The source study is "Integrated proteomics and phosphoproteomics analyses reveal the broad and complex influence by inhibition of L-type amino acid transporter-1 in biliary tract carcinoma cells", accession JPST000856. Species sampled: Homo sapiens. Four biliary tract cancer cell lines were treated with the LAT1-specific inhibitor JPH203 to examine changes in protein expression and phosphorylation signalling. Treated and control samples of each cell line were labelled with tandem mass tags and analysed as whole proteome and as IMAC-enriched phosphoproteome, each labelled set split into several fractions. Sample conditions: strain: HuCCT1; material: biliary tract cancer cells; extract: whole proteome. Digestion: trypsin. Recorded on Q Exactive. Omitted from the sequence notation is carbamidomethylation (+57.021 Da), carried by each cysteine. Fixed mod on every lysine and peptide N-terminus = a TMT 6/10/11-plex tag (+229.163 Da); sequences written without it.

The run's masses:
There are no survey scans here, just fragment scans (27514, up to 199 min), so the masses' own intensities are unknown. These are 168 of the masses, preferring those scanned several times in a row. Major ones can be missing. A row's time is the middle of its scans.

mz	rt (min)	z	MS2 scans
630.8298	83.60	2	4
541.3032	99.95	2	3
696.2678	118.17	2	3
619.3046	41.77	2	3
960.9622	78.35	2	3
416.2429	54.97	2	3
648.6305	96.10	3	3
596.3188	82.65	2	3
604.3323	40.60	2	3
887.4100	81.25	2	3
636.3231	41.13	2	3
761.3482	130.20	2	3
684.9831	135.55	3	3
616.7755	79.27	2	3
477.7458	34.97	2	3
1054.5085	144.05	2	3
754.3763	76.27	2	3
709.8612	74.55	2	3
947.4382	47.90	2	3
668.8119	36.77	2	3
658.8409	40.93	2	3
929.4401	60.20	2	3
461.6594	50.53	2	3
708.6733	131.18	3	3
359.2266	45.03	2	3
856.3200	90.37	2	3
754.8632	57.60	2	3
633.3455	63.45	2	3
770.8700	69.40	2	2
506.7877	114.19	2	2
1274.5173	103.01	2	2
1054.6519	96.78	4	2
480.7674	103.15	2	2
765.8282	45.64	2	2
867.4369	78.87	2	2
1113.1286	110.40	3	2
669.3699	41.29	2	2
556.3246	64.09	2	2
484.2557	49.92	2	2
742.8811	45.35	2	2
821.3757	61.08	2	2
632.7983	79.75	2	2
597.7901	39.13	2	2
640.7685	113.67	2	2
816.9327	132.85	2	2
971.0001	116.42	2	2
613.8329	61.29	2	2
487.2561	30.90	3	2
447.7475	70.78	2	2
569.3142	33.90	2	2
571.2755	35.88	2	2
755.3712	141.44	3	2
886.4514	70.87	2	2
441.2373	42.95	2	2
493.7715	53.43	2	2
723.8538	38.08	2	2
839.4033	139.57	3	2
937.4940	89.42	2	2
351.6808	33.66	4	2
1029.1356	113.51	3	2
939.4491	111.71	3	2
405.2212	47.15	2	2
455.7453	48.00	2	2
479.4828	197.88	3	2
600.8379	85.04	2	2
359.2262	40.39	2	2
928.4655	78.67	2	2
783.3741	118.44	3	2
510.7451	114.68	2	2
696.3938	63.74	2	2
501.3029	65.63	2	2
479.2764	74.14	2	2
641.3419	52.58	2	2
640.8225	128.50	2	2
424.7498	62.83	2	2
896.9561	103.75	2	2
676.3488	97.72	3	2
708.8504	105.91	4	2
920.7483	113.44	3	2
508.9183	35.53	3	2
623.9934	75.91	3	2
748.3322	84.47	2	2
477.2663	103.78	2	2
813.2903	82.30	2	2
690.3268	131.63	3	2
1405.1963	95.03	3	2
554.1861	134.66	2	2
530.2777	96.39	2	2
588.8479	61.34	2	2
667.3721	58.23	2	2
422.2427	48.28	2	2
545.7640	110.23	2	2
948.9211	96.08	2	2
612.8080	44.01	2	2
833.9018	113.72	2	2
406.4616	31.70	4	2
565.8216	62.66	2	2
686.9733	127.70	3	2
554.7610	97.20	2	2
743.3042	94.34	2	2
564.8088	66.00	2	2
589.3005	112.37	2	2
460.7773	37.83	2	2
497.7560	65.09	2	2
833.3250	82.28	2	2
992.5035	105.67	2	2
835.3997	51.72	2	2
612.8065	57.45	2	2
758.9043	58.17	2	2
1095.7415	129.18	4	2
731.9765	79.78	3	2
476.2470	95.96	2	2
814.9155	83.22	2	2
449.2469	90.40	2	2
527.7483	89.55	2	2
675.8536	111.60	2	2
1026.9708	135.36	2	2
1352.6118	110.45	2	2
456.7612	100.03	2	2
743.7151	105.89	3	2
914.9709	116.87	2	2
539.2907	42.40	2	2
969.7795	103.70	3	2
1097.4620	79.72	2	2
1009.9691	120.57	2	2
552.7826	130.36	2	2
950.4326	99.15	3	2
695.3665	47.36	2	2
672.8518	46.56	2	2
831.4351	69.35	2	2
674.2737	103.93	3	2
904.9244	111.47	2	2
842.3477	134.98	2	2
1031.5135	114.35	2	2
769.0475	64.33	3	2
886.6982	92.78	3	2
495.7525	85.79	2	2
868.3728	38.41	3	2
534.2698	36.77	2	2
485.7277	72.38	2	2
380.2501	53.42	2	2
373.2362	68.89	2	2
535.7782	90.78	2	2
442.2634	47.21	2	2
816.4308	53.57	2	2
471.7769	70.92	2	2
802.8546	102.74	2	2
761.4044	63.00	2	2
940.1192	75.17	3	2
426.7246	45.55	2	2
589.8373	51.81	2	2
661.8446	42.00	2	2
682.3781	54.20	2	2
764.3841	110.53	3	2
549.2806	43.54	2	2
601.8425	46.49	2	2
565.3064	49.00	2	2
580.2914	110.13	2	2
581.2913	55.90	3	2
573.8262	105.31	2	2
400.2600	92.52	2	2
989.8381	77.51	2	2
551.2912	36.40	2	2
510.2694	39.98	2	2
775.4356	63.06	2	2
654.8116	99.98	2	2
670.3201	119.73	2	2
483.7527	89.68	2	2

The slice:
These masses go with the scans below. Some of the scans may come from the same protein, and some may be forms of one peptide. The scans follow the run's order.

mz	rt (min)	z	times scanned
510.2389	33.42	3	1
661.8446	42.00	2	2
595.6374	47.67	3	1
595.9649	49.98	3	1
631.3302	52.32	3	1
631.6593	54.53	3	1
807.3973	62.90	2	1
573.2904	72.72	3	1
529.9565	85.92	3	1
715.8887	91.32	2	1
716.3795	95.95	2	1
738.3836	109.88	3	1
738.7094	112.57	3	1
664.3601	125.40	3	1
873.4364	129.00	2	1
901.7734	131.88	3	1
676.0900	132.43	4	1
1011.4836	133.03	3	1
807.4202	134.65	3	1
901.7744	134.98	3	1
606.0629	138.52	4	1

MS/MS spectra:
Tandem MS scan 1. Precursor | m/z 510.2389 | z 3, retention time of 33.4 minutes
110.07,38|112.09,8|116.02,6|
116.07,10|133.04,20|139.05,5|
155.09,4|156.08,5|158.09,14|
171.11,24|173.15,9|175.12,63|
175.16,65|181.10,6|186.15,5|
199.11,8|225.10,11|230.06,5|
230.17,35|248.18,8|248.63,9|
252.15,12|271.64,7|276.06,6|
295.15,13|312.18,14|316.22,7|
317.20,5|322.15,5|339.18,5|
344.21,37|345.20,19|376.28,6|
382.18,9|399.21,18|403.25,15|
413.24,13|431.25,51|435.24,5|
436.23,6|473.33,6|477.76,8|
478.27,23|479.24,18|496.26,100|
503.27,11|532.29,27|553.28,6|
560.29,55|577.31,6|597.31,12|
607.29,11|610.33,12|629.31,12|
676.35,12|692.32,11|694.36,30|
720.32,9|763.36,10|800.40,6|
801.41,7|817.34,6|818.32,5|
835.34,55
Best hit: NSECDPTPSHR (confidence 0.99)
Protein: Fanconi anemia group D2 protein (FANCD2, Q9BXW9)
Ion assignments: 175.12 y(1), 312.18 y(2), 399.21 y(3), 496.26 y(4), 248.63 y(4)++, 597.31 y(5), 694.36 y(6), 344.21 b(1), 431.25 b(2), 560.29 b(3), 720.32 b(4), 835.34 b(5), 158.09 y(1)-NH3, 295.15 y(2)-NH3, 382.18 y(3)-NH3, 479.24 y(4)-NH3, 676.35 y(6)-H2O, 413.24 b(2)-H2O, 817.34 b(5)-H2O, 818.32 b(5)-NH3, 316.22 a(1), 403.25 a(2), 532.29 a(3), 692.32 a(4), 171.11 internal PT-CO, 181.10 internal PT-H2O, 199.11 internal PT, 225.10 internal SH, 276.06 internal CD, 322.15 internal PSH, 110.07 H immonium, 112.09 R-NH3 immonium, 133.04 C(cam) immonium, 230.17 cleaved tag

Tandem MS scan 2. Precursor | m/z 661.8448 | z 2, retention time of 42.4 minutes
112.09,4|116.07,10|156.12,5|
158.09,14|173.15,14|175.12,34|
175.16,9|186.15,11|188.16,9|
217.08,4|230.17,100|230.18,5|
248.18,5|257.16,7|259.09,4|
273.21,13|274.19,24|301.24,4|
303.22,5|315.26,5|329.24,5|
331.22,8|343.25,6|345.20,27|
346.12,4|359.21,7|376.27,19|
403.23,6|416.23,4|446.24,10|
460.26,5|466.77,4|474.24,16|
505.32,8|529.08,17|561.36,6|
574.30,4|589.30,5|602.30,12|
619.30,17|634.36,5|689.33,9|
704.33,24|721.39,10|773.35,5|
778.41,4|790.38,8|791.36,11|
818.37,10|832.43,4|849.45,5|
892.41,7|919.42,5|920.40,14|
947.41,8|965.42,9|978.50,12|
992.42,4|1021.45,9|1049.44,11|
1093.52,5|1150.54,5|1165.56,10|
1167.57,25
Best hit: DEQSEEK (confidence 0.99)
Protein: Myosin-9 (MYH9, P35579)
Ion assignments: 376.27 y(1), 505.32 y(2), 634.36 y(3), 721.39 y(4), 849.45 y(5), 978.50 y(6), 345.20 b(1), 474.24 b(2), 602.30 b(3), 689.33 b(4), 818.37 b(5), 947.41 b(6), 832.43 y(5)-NH3, 446.24 a(2), 574.30 a(3), 790.38 a(5), 919.42 a(6), 346.12 internal SEE, 230.17 cleaved tag

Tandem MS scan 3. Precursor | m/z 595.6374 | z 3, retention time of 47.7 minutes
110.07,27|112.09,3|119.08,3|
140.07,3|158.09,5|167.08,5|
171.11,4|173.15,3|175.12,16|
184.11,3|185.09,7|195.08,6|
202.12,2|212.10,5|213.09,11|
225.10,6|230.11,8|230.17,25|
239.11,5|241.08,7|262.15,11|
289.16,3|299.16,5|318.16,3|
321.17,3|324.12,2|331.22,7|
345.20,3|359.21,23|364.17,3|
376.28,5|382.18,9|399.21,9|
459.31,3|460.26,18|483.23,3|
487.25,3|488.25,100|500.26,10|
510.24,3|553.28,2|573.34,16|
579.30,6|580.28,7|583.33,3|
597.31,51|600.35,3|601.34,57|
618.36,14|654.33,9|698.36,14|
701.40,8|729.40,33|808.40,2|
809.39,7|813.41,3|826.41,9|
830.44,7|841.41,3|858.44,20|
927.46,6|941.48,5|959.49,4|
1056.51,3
Best hit: EEIQETQTPTHSR (confidence 0.99)
Protein: MKI67 FHA domain-interacting nucleolar phosphoprotein (NIFK, Q9BYG3)
Ion assignments: 175.12 y(1), 262.15 y(2), 399.21 y(3), 500.26 y(4), 597.31 y(5), 299.16 y(5)++, 698.36 y(6), 826.41 y(7), 927.46 y(8), 1056.51 y(9), 359.21 b(1), 488.25 b(2), 601.34 b(3), 729.40 b(4), 858.44 b(5), 959.49 b(6), 158.09 y(1)-NH3, 382.18 y(3)-NH3, 483.23 y(4)-NH3, 579.30 y(5)-H2O, 580.28 y(5)-NH3, 808.40 y(7)-H2O, 809.39 y(7)-NH3, 583.33 b(3)-H2O, 841.41 b(5)-NH3, 941.48 b(6)-H2O, 331.22 a(1), 460.26 a(2), 573.34 a(3), 701.40 a(4), 830.44 a(5), 202.12 internal TQ-CO, 212.10 internal TQ-H2O, 225.10 internal HS, 230.11 internal TQ, 239.11 internal TH, 110.07 H immonium, 112.09 R-NH3 immonium, 230.17 cleaved tag

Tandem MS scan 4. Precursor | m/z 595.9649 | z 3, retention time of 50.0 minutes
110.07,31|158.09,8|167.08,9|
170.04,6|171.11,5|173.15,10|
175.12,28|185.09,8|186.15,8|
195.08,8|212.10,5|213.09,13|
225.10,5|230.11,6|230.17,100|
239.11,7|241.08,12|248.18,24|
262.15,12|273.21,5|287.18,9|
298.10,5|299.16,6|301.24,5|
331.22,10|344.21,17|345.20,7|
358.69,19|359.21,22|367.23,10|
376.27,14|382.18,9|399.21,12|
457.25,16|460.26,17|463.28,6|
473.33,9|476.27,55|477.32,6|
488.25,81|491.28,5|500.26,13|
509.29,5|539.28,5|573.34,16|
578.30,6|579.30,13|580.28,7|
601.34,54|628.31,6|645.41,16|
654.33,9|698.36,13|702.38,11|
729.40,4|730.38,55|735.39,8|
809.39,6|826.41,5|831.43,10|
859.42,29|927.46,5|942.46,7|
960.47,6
Relative to scan 3, the neutral mass is about 0.98 Da heavier. Shared peaks include scan 3's y(1), y(2), y(3), y(4), y(5)++, y(6), y(7) and y(8). Moved by the same mass: that scan's b(4) to 730.38, b(5) to 859.42, b(6) to 960.47.
Best hit: EEIQ[+0.9840]ETQTPTHSR (confidence 0.98)
Protein: MKI67 FHA domain-interacting nucleolar phosphoprotein (NIFK, Q9BYG3)
Ion assignments: 175.12 y(1), 262.15 y(2), 399.21 y(3), 500.26 y(4), 299.16 y(5)++, 698.36 y(6), 826.41 y(7), 927.46 y(8), 359.21 b(1), 488.25 b(2), 601.34 b(3), 730.38 b(4), 859.42 b(5), 960.47 b(6), 158.09 y(1)-NH3, 382.18 y(3)-NH3, 579.30 y(5)-H2O, 580.28 y(5)-NH3, 809.39 y(7)-NH3, 942.46 b(6)-H2O, 331.22 a(1), 460.26 a(2), 573.34 a(3), 702.38 a(4), 831.43 a(5), 212.10 internal TQ-H2O, 225.10 internal HS, 230.11 internal TQ, 239.11 internal TH, 110.07 H immonium, 230.17 cleaved tag

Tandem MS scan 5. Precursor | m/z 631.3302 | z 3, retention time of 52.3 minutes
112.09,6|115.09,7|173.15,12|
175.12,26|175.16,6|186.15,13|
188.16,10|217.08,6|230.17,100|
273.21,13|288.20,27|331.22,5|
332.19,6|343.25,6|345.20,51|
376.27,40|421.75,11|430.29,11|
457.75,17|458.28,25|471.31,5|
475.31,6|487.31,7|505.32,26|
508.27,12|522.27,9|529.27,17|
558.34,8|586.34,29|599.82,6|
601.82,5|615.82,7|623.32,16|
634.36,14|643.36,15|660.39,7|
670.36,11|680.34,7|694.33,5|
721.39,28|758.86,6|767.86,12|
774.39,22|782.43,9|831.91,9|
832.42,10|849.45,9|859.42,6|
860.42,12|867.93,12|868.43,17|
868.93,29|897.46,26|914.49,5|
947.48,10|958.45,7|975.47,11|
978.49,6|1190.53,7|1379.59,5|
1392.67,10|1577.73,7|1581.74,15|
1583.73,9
Relative to scan 2, the neutral mass is about 569.29 Da heavier. The peaks in common include that scan's b(1), y(1), y(2), y(3), y(4), y(5) and y(6).
Best hit: DLQGRDEQSEEK (confidence 0.99)
Protein: Myosin-9 (MYH9, P35579)
Ion assignments: 376.27 y(1), 505.32 y(2), 634.36 y(3), 721.39 y(4), 849.45 y(5), 978.49 y(6), 774.39 y(11)++, 345.20 b(1), 458.28 b(2), 586.34 b(3), 643.36 b(4), 914.49 b(6), 457.75 b(6)++, 522.27 b(7)++, 694.33 b(10)++, 758.86 b(11)++, 487.31 y(2)-H2O, 832.42 y(5)-NH3, 782.43 b(5)-NH3, 897.46 b(6)-NH3, 430.29 a(2), 558.34 a(3), 217.08 internal SE, 112.09 R-NH3 immonium, 230.17 cleaved tag

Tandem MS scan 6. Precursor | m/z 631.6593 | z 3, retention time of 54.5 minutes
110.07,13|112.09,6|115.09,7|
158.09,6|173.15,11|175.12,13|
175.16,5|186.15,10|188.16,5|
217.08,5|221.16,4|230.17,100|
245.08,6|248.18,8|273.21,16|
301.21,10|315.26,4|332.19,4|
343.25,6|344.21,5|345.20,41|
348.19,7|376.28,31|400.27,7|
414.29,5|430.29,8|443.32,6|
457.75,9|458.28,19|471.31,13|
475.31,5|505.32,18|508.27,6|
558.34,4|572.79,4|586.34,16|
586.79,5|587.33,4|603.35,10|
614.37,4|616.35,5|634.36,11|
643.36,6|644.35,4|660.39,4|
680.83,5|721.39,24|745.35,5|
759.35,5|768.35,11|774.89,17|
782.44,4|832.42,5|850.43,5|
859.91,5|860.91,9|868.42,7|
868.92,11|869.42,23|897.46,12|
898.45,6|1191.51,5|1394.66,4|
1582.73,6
Relative to scan 5, the neutral mass is about 0.99 Da heavier. The peaks in common include that scan's b(2), b(3), b(4), b(6)++, y(1), y(2), y(3) and y(4). Shifted by that mass, divided by the ion's charge: scan 5's b(11)++ to 759.35, y(5) to 850.43, y(11)++ to 774.89.
Best hit: DLQGRDEQ[+0.9840]SEEK (confidence 0.99)
Protein: Myosin-9 (MYH9, P35579)
Ion assignments: 376.28 y(1), 505.32 y(2), 634.36 y(3), 721.39 y(4), 850.43 y(5), 774.89 y(11)++, 345.20 b(1), 458.28 b(2), 586.34 b(3), 643.36 b(4), 457.75 b(6)++, 586.79 b(8)++, 759.35 b(11)++, 616.35 y(3)-H2O, 832.42 y(5)-H2O, 782.44 b(5)-NH3, 897.46 b(6)-NH3, 430.29 a(2), 558.34 a(3), 112.09 R-NH3 immonium, 230.17 cleaved tag

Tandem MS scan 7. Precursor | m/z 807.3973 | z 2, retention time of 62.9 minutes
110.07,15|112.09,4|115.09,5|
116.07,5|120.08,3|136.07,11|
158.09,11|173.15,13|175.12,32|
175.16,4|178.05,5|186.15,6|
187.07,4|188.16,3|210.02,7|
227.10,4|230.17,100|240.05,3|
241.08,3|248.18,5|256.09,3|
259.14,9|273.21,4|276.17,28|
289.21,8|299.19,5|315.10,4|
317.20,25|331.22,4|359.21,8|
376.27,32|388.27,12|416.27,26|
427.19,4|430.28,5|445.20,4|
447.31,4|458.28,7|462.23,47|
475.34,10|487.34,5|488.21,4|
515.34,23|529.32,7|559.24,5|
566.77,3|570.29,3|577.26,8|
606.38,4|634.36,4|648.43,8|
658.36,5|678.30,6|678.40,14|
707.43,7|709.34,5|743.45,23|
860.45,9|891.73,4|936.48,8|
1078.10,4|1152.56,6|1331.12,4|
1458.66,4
Best hit: SVVYQ[+0.9840]ETN[+0.9840]GETR (confidence 0.95)
Protein: Phosphoribosyl pyrophosphate synthase-associated protein 1 (PRPSAP1, Q14558)
Ion assignments: 175.12 y(1), 276.17 y(2), 462.23 y(4), 577.26 y(5), 678.30 y(6), 317.20 b(1), 416.27 b(2), 515.34 b(3), 678.40 b(4), 936.48 b(6), 1152.56 b(8), 158.09 y(1)-NH3, 259.14 y(2)-NH3, 445.20 y(4)-NH3, 559.24 y(5)-H2O, 289.21 a(1), 388.27 a(2), 487.34 a(3), 187.07 internal GE, 112.09 R-NH3 immonium, 136.07 Y immonium, 230.17 cleaved tag

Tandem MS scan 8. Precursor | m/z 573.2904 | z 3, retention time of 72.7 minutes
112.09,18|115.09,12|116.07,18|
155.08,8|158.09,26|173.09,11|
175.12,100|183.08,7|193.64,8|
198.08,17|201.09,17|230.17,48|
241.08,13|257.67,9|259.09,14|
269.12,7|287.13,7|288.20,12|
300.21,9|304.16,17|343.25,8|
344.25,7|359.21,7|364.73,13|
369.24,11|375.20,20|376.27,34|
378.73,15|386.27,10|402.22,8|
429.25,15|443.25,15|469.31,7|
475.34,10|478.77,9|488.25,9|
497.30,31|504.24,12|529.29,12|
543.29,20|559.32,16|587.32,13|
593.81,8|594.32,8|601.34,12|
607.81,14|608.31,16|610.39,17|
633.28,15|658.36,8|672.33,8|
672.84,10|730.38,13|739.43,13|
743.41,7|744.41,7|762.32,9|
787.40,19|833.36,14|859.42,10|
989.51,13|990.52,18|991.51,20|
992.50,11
Best hit: RQLEEAEEEAQ[+0.9840]R (confidence 0.99)
Protein: Myosin-9 (MYH9, P35579)
Ion assignments: 175.12 y(1), 304.16 y(2), 375.20 y(3), 504.24 y(4), 633.28 y(5), 762.32 y(6), 833.36 y(7), 386.27 b(1), 193.64 b(1)++, 257.67 b(2)++, 378.73 b(4)++, 443.25 b(5)++, 478.77 b(6)++, 543.29 b(7)++, 607.81 b(8)++, 672.33 b(9)++, 158.09 y(1)-NH3, 287.13 y(2)-NH3, 497.30 b(2)-NH3, 610.39 b(3)-NH3, 739.43 b(4)-NH3, 173.09 internal EA-CO, 183.08 internal EA-H2O, 201.09 internal EA, 241.08 internal EE-H2O, 259.09 internal EE, 112.09 R-NH3 immonium, 230.17 cleaved tag, 608.31 b(8)++ 13C, 672.84 b(9)++ 13C

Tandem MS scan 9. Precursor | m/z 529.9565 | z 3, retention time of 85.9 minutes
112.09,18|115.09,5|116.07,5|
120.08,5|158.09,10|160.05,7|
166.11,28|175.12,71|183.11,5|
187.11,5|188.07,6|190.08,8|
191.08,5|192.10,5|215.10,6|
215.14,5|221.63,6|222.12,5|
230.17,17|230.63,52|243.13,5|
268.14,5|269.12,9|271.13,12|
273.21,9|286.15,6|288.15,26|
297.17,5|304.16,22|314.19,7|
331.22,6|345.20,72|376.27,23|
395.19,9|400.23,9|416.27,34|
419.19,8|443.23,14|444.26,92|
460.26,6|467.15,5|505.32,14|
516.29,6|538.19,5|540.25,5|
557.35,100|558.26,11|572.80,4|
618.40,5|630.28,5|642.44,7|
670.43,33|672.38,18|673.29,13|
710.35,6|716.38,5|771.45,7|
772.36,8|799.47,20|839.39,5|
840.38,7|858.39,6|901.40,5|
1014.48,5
Best hit: DVLLQ[+0.9840]VDDERR (confidence 0.99)
Protein: Myosin-9 (MYH9, P35579)
Ion assignments: 175.12 y(1), 331.22 y(2), 166.11 y(2)++, 460.26 y(3), 230.63 y(3)++, 288.15 y(4)++, 395.19 y(6)++, 572.80 y(9)++, 345.20 b(1), 444.26 b(2), 557.35 b(3), 670.43 b(4), 799.47 b(5), 158.09 y(1)-NH3, 314.19 y(2)-NH3, 443.23 y(3)-NH3, 221.63 y(3)-H2O++, 222.12 y(3)-NH3++, 558.26 y(4)-NH3, 673.29 y(5)-NH3, 772.36 y(6)-NH3, 901.40 y(7)-NH3, 1014.48 y(8)-NH3, 416.27 a(2), 642.44 a(4), 187.11 internal VD-CO, 215.10 internal VD, 215.14 internal LQ[+0.9840]-CO, 243.13 internal LQ[+0.9840], 268.14 internal ER-H2O, 286.15 internal ER, 112.09 R-NH3 immonium, 230.17 cleaved tag

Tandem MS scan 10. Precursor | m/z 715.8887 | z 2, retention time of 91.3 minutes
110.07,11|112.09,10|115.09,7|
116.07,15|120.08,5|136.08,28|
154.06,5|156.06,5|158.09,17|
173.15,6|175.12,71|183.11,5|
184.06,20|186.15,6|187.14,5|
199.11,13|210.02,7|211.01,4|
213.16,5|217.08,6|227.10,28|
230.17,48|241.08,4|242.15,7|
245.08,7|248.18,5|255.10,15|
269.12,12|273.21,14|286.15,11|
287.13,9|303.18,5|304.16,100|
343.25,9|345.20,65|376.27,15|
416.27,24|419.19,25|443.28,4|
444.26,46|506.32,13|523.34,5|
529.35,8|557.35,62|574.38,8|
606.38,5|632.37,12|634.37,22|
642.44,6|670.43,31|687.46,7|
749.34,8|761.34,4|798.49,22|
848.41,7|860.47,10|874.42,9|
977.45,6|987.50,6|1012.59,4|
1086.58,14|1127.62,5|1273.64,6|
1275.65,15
Against scan 9, the neutral mass is about 157.08 Da lighter. Shared peaks include scan 9's b(1), b(2), b(3), b(4) and y(1).
Best hit: DVLLQVDDER (confidence 0.99)
Protein: Myosin-9 (MYH9, P35579)
Ion assignments: 175.12 y(1), 304.16 y(2), 419.19 y(3), 761.34 y(6), 874.42 y(7), 987.50 y(8), 1086.58 y(9), 345.20 b(1), 444.26 b(2), 557.35 b(3), 670.43 b(4), 798.49 b(5), 1012.59 b(7), 1127.62 b(8), 158.09 y(1)-NH3, 286.15 y(2)-H2O, 287.13 y(2)-NH3, 416.27 a(2), 529.35 a(3), 642.44 a(4), 213.16 internal VL, 217.08 internal DE-CO, 242.15 internal LQ, 245.08 internal DE, 112.09 R-NH3 immonium, 230.17 cleaved tag

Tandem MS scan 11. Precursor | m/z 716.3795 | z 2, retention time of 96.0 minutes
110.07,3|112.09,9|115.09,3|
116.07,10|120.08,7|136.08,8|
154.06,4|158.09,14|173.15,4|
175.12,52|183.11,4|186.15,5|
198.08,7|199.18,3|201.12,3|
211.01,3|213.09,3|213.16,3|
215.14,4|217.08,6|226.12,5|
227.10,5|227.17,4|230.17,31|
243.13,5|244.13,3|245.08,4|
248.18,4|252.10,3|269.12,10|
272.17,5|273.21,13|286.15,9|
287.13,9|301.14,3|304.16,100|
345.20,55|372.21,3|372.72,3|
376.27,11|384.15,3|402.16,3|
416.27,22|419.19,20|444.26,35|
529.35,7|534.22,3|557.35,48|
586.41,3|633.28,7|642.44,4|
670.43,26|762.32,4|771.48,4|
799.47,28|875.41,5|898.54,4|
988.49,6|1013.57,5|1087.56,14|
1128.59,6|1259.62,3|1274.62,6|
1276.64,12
Against scan 10, this peptide measures about 0.98 Da heavier. The peaks in common include that scan's b(1), b(2), b(3), b(4), y(1), y(2) and y(3). Shifted by that mass: scan 10's b(5) to 799.47, b(7) to 1013.57, b(8) to 1128.59, y(6) to 762.32, y(7) to 875.41.
Best hit: DVLLQ[+0.9840]VDDER (confidence 0.99)
Protein: Myosin-9 (MYH9, P35579)
Ion assignments: 175.12 y(1), 304.16 y(2), 419.19 y(3), 534.22 y(4), 633.28 y(5), 762.32 y(6), 875.41 y(7), 988.49 y(8), 1087.56 y(9), 345.20 b(1), 444.26 b(2), 557.35 b(3), 670.43 b(4), 799.47 b(5), 898.54 b(6), 1013.57 b(7), 1128.59 b(8), 158.09 y(1)-NH3, 286.15 y(2)-H2O, 287.13 y(2)-NH3, 402.16 y(3)-NH3, 416.27 a(2), 529.35 a(3), 642.44 a(4), 771.48 a(5), 199.18 internal LL-CO, 213.16 internal VL, 215.14 internal LQ[+0.9840]-CO, 217.08 internal DE-CO, 227.17 internal LL, 243.13 internal LQ[+0.9840], 245.08 internal DE, 112.09 R-NH3 immonium, 230.17 cleaved tag

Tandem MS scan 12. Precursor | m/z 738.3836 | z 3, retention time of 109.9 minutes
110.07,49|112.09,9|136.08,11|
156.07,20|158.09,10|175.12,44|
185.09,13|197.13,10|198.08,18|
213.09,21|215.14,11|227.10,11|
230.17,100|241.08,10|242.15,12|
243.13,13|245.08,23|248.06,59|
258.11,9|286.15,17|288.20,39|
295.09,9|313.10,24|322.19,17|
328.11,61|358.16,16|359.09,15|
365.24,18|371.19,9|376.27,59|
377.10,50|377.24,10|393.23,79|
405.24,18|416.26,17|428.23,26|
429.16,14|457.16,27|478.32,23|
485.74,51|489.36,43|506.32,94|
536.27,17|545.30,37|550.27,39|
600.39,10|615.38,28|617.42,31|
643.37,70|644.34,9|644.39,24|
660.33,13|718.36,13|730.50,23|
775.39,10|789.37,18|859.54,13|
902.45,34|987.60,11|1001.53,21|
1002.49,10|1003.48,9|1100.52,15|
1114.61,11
Best hit: YIHPDDELVLEDELQR (confidence 0.99)
Protein: DNA polymerase delta subunit 2 (POLD2, P49005)
Ion assignments: 175.12 y(1), 416.26 y(3), 545.30 y(4), 660.33 y(5), 789.37 y(6), 902.45 y(7), 1001.53 y(8), 1114.61 y(9), 393.23 b(1), 506.32 b(2), 643.37 b(3), 322.19 b(3)++, 428.23 b(5)++, 485.74 b(6)++, 550.27 b(7)++, 158.09 y(1)-NH3, 286.15 y(2)-NH3, 365.24 a(1), 478.32 a(2), 615.38 a(3), 185.09 internal PD-CO, 213.09 internal PD, 215.14 internal EL-CO, 242.15 internal LQ, 243.13 internal EL, 245.08 internal DE, 328.11 internal PDD, 358.16 internal DEL, 371.19 internal ELQ, 457.16 internal PDDE, 110.07 H immonium, 112.09 R-NH3 immonium, 136.08 Y immonium, 230.17 cleaved tag

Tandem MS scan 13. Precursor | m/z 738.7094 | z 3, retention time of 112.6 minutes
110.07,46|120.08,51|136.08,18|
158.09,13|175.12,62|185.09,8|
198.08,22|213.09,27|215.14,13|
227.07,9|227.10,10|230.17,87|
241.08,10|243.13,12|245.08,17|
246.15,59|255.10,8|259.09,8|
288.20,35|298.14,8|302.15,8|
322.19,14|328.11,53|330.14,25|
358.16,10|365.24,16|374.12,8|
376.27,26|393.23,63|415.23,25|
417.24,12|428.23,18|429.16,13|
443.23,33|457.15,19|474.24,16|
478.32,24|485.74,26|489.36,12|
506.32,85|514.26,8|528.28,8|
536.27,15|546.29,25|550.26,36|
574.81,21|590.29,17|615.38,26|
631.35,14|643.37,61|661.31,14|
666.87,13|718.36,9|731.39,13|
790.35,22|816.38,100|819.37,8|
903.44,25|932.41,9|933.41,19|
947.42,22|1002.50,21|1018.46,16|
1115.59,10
Relative to scan 12, this peptide measures about 0.98 Da heavier. Shared peaks include scan 12's b(1), b(2), b(3), b(3)++, b(5)++, b(6)++, b(7)++ and y(1). Moved by the same mass: that scan's y(3) to 417.24, y(4) to 546.29, y(5) to 661.31, y(6) to 790.35, y(7) to 903.44.
Best hit: YIHPDDELVLEDELQ[+0.9840]R (confidence 0.98)
Protein: DNA polymerase delta subunit 2 (POLD2, P49005)
Ion assignments: 175.12 y(1), 417.24 y(3), 546.29 y(4), 661.31 y(5), 790.35 y(6), 903.44 y(7), 1002.50 y(8), 1115.59 y(9), 393.23 b(1), 506.32 b(2), 643.37 b(3), 322.19 b(3)++, 428.23 b(5)++, 485.74 b(6)++, 550.26 b(7)++, 158.09 y(1)-NH3, 528.28 y(4)-H2O, 365.24 a(1), 478.32 a(2), 615.38 a(3), 185.09 internal PD-CO, 213.09 internal PD, 215.14 internal EL-CO, 227.07 internal DE-H2O, 243.13 internal EL, 245.08 internal DE, 328.11 internal PDD, 358.16 internal DEL, 374.12 internal EDE, 457.15 internal PDDE, 110.07 H immonium, 136.08 Y immonium, 230.17 cleaved tag

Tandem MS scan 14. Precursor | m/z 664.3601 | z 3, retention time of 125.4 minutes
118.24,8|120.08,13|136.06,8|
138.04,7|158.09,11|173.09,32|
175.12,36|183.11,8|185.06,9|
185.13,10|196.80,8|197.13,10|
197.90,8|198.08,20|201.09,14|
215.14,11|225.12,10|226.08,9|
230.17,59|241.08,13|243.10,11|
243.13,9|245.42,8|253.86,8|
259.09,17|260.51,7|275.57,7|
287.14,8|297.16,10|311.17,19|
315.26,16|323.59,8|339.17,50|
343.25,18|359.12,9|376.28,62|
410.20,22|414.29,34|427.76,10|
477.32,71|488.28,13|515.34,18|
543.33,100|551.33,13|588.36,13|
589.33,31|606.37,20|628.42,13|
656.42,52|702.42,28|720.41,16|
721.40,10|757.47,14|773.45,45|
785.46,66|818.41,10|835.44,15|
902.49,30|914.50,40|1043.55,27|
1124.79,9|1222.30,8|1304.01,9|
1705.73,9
Best hit: IAQ[+0.9840]LEEQ[+0.9840]LDNETK (confidence 0.95)
Protein: Myosin-9 (MYH9, P35579)
Ion assignments: 376.28 y(1), 477.32 y(2), 606.37 y(3), 720.41 y(4), 835.44 y(5), 343.25 b(1), 414.29 b(2), 543.33 b(3), 656.42 b(4), 785.46 b(5), 914.50 b(6), 1043.55 b(7), 588.36 y(3)-H2O, 818.41 y(5)-NH3, 315.26 a(1), 515.34 a(3), 628.42 a(4), 757.47 a(5), 173.09 internal AQ[+0.9840]-CO, 201.09 internal AQ[+0.9840], 215.14 internal Q[+0.9840]L-CO, 241.08 internal EE-H2O, 243.13 internal Q[+0.9840]L, 259.09 internal EE, 359.12 internal DNE, 230.17 cleaved tag

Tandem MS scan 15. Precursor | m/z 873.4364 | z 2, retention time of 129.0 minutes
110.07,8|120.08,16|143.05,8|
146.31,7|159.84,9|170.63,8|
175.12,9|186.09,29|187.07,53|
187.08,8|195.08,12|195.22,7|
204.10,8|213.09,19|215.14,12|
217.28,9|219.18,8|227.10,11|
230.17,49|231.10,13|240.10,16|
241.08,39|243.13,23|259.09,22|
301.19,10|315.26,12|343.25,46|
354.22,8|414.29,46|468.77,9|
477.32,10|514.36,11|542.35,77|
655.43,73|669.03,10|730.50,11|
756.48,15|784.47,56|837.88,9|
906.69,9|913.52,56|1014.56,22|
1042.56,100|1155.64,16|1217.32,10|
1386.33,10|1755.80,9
Best hit: IAQLEEELEEEQG (confidence 0.99)
Protein: Myosin-9 (MYH9, P35579) (or a close relative)
Ion assignments: 204.10 y(2), 343.25 b(1), 414.29 b(2), 542.35 b(3), 655.43 b(4), 784.47 b(5), 913.52 b(6), 1042.56 b(7), 1155.64 b(8), 186.09 y(2)-H2O, 187.07 y(2)-NH3, 315.26 a(1), 514.36 a(3), 756.48 a(5), 1014.56 a(7), 215.14 internal LE-CO, 231.10 internal EE-CO, 241.08 internal EE-H2O, 243.13 internal LE, 259.09 internal EE, 230.17 cleaved tag

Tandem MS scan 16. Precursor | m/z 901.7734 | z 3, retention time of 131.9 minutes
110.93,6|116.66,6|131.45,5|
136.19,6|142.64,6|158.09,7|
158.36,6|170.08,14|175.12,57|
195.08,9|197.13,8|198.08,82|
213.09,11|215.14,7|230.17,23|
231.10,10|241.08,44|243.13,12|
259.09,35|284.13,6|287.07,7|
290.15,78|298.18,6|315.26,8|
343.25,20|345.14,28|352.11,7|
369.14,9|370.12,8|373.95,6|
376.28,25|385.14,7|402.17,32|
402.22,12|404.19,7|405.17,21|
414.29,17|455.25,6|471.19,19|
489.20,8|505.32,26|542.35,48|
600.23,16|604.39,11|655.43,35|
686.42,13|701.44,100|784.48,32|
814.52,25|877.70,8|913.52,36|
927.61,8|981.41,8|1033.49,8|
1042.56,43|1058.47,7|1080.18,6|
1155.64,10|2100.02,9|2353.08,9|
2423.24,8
Against scan 15, this peptide measures about 957.44 Da heavier. Recurring here: scan 15's b(1), b(2), b(3), b(4), b(5), b(6), b(7) and b(8).
Best hit: IAQLEEELEEEQGN[+0.9840]TELIN[+0.9840]DR (confidence 0.75)
Protein: Myosin-9 (MYH9, P35579), if the peptide is right
Ion assignments: 175.12 y(1), 290.15 y(2), 405.17 y(3), 1033.49 y(9), 343.25 b(1), 414.29 b(2), 542.35 b(3), 655.43 b(4), 784.48 b(5), 913.52 b(6), 1042.56 b(7), 1155.64 b(8), 158.09 y(1)-NH3, 315.26 a(1), 402.17 internal QGN[+0.9840]T, 230.17 cleaved tag

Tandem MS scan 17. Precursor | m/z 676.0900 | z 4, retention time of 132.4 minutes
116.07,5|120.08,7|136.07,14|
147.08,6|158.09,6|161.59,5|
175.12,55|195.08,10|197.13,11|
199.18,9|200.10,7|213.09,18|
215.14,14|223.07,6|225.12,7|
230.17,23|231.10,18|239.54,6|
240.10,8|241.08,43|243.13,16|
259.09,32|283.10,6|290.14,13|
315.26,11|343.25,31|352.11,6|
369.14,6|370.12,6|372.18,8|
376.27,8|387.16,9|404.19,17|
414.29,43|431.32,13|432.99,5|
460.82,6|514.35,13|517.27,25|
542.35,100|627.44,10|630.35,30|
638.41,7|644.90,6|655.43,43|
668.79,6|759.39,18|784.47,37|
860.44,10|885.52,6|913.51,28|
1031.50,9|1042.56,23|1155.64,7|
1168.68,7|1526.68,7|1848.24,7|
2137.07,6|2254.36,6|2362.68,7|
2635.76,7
Relative to scan 15, this peptide measures about 955.47 Da heavier. Recurring here: scan 15's b(1), b(2), b(3), b(4), b(5), b(6), b(7) and b(8).
Best hit: IAQLEEELEEEQGNTELINDR (confidence 0.99)
Protein: Myosin-9 (MYH9, P35579)
Ion assignments: 175.12 y(1), 290.14 y(2), 404.19 y(3), 517.27 y(4), 630.35 y(5), 759.39 y(6), 860.44 y(7), 1031.50 y(9), 343.25 b(1), 414.29 b(2), 542.35 b(3), 655.43 b(4), 784.47 b(5), 913.51 b(6), 1042.56 b(7), 1155.64 b(8), 158.09 y(1)-NH3, 387.16 y(3)-NH3, 638.41 b(4)-NH3, 315.26 a(1), 514.35 a(3), 627.44 a(4), 885.52 a(6), 200.10 internal AQ, 213.09 internal TE-H2O, 215.14 internal LE-CO, 225.12 internal LE-H2O, 231.10 internal TE, 241.08 internal EE-H2O, 243.13 internal LE, 259.09 internal EE, 372.18 internal LEE, 230.17 cleaved tag

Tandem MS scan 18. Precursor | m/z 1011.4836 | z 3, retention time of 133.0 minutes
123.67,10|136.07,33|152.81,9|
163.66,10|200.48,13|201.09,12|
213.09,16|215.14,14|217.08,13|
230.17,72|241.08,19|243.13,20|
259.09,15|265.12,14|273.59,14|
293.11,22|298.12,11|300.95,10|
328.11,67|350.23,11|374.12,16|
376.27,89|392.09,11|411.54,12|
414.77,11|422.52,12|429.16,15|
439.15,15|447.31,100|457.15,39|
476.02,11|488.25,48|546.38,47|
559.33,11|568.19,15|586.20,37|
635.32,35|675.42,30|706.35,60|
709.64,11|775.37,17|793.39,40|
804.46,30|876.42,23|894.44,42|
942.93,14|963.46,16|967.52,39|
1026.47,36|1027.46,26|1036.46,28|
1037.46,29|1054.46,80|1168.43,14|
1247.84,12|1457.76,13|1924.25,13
Best hit: EEFASTCPDDEEIELAYEQ[+0.9840]VAK (confidence 0.99)
Protein: Chloride intracellular channel protein 1 (CLIC1, O00299)
Ion assignments: 376.27 y(1), 447.31 y(2), 546.38 y(3), 675.42 y(4), 804.46 y(5), 967.52 y(6), 488.25 b(2), 635.32 b(3), 706.35 b(4), 793.39 b(5), 894.44 b(6), 1054.46 b(7), 775.37 b(5)-H2O, 876.42 b(6)-H2O, 1036.46 b(7)-H2O, 1026.47 a(7), 213.09 internal PD, 215.14 internal EI-CO, 241.08 internal EE-H2O, 243.13 internal EI, 259.09 internal EE, 265.12 internal YE-CO, 293.11 internal YE, 328.11 internal PDD, 374.12 internal DEE, 457.15 internal PDDE, 586.20 internal PDDEE, 136.07 Y immonium, 230.17 cleaved tag, 1037.46 b(7)-H2O 13C

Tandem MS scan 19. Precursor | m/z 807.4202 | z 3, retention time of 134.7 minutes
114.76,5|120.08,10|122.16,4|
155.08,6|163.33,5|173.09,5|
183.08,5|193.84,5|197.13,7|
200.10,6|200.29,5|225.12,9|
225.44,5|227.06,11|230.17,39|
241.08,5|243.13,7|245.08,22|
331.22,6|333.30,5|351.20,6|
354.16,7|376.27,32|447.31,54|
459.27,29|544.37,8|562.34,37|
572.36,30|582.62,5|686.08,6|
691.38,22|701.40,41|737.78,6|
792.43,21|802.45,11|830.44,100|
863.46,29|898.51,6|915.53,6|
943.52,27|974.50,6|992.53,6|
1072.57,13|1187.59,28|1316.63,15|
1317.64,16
Best hit: TQLEELEDELQATEDAK (confidence 0.99)
Protein: Myosin-9 (MYH9, P35579) (or a close relative)
Ion assignments: 376.27 y(1), 447.31 y(2), 562.34 y(3), 691.38 y(4), 792.43 y(5), 863.46 y(6), 331.22 b(1), 459.27 b(2), 572.36 b(3), 701.40 b(4), 830.44 b(5), 943.52 b(6), 1072.57 b(7), 1187.59 b(8), 1316.63 b(9), 974.50 y(7)-NH3, 544.37 a(3), 802.45 a(5), 915.53 a(6), 155.08 internal AT-H2O, 173.09 internal AT, 200.10 internal QA, 225.12 internal LE-H2O, 227.06 internal ED-H2O, 243.13 internal LE, 245.08 internal ED, 230.17 cleaved tag, 1317.64 b(9) 13C

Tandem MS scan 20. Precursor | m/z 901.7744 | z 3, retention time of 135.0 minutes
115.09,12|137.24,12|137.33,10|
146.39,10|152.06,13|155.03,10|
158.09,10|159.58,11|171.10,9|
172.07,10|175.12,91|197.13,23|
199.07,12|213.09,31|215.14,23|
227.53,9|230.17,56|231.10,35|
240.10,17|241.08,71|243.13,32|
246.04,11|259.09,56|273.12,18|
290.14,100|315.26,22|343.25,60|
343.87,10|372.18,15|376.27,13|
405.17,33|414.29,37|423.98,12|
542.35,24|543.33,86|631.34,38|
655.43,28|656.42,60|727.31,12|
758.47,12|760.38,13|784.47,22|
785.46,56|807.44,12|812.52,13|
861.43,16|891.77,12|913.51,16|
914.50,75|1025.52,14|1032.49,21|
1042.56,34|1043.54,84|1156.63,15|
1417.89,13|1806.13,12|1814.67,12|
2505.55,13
Against scan 17, this peptide measures about 1.97 Da heavier. Shared peaks include that scan's b(1), b(2), y(1) and y(2).
Best hit: IAQ[+0.9840]LEEELEEEQGNTELIN[+0.9840]DR (confidence 0.98)
Protein: Myosin-9 (MYH9, P35579)
Ion assignments: 175.12 y(1), 290.14 y(2), 405.17 y(3), 631.34 y(5), 760.38 y(6), 861.43 y(7), 1032.49 y(9), 343.25 b(1), 414.29 b(2), 543.33 b(3), 656.42 b(4), 785.46 b(5), 914.50 b(6), 1043.54 b(7), 1156.63 b(8), 158.09 y(1)-NH3, 273.12 y(2)-NH3, 372.18 y(6)-NH3++, 1025.52 b(7)-H2O, 315.26 a(1), 172.07 internal GN, 213.09 internal TE-H2O, 215.14 internal Q[+0.9840]L-CO, 231.10 internal TE, 241.08 internal EE-H2O, 243.13 internal Q[+0.9840]L, 259.09 internal EE, 230.17 cleaved tag

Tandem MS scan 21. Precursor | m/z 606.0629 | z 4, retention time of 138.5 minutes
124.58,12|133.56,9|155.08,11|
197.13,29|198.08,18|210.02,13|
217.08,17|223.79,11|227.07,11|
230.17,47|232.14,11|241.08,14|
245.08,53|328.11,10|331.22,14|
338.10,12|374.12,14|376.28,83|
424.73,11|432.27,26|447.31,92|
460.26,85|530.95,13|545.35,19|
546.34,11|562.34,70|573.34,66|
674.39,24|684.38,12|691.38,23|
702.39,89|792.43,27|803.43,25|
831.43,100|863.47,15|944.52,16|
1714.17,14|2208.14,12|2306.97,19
Compared with scan 19, this peptide measures about 0.98 Da heavier. The peaks in common include scan 19's b(1), y(1), y(2), y(3), y(4), y(5) and y(6). Shifted by that mass: scan 19's b(2) to 460.26, b(3) to 573.34, b(4) to 702.39, b(5) to 831.43, b(6) to 944.52.
Best hit: TQ[+0.9840]LEELEDELQATEDAK (confidence 0.99)
Protein: Myosin-9 (MYH9, P35579) (or a close relative)
Ion assignments: 376.28 y(1), 447.31 y(2), 562.34 y(3), 691.38 y(4), 792.43 y(5), 863.47 y(6), 331.22 b(1), 460.26 b(2), 573.34 b(3), 702.39 b(4), 831.43 b(5), 944.52 b(6), 684.38 b(4)-H2O, 432.27 a(2), 545.35 a(3), 674.39 a(4), 803.43 a(5), 217.08 internal ED-CO, 227.07 internal ED-H2O, 245.08 internal ED, 374.12 internal EDE, 230.17 cleaved tag

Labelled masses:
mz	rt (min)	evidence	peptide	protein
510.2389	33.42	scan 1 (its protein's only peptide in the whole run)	NSECDPTPSHR	FANCD2 (rests on one peptide)
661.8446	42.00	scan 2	DEQSEEK	MYH9
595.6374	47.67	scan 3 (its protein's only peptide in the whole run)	EEIQETQTPTHSR	NIFK (rests on one peptide)
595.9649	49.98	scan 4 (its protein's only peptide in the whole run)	EEIQ[+0.9840]ETQTPTHSR	NIFK (rests on one peptide)
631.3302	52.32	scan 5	DLQGRDEQSEEK	MYH9
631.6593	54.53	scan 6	DLQGRDEQ[+0.9840]SEEK	MYH9
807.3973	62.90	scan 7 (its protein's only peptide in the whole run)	SVVYQ[+0.9840]ETN[+0.9840]GETR	PRPSAP1 (rests on one peptide)
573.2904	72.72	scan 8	RQLEEAEEEAQ[+0.9840]R	MYH9
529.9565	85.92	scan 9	DVLLQ[+0.9840]VDDERR	MYH9
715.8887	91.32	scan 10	DVLLQVDDER	MYH9
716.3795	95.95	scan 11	DVLLQ[+0.9840]VDDER	MYH9
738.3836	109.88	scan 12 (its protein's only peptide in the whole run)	YIHPDDELVLEDELQR	POLD2 (rests on one peptide)
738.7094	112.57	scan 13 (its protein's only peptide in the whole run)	YIHPDDELVLEDELQ[+0.9840]R	POLD2 (rests on one peptide)
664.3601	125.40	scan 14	IAQ[+0.9840]LEEQ[+0.9840]LDNETK	MYH9
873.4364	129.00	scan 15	IAQLEEELEEEQG	MYH9 (or a close relative)
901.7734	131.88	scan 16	IAQLEEELEEEQGN[+0.9840]TELIN[+0.9840]DR (uncertain)	MYH9, if the peptide is right
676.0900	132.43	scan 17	IAQLEEELEEEQGNTELINDR	MYH9
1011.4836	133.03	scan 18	EEFASTCPDDEEIELAYEQ[+0.9840]VAK	CLIC1
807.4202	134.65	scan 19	TQLEELEDELQATEDAK	MYH9 (or a close relative)
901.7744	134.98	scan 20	IAQ[+0.9840]LEEELEEEQGNTELIN[+0.9840]DR	MYH9
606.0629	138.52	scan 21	TQ[+0.9840]LEELEDELQATEDAK	MYH9 (or a close relative)

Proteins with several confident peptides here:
- Scans 2, 5, 6, 8, 9, 10, 11, 14, 15, 17, 19, 20 and 21: 9 peptides of Myosin-9 (MYH9, P35579). These scans cover residues 1539-1555, 1572-1583, 1731-1751, 1816-1828, 1846-1856 and 1877-1888 of its 1960 residues. 2 of the peptides could also come from a close relative. Scan 16 may belong here too.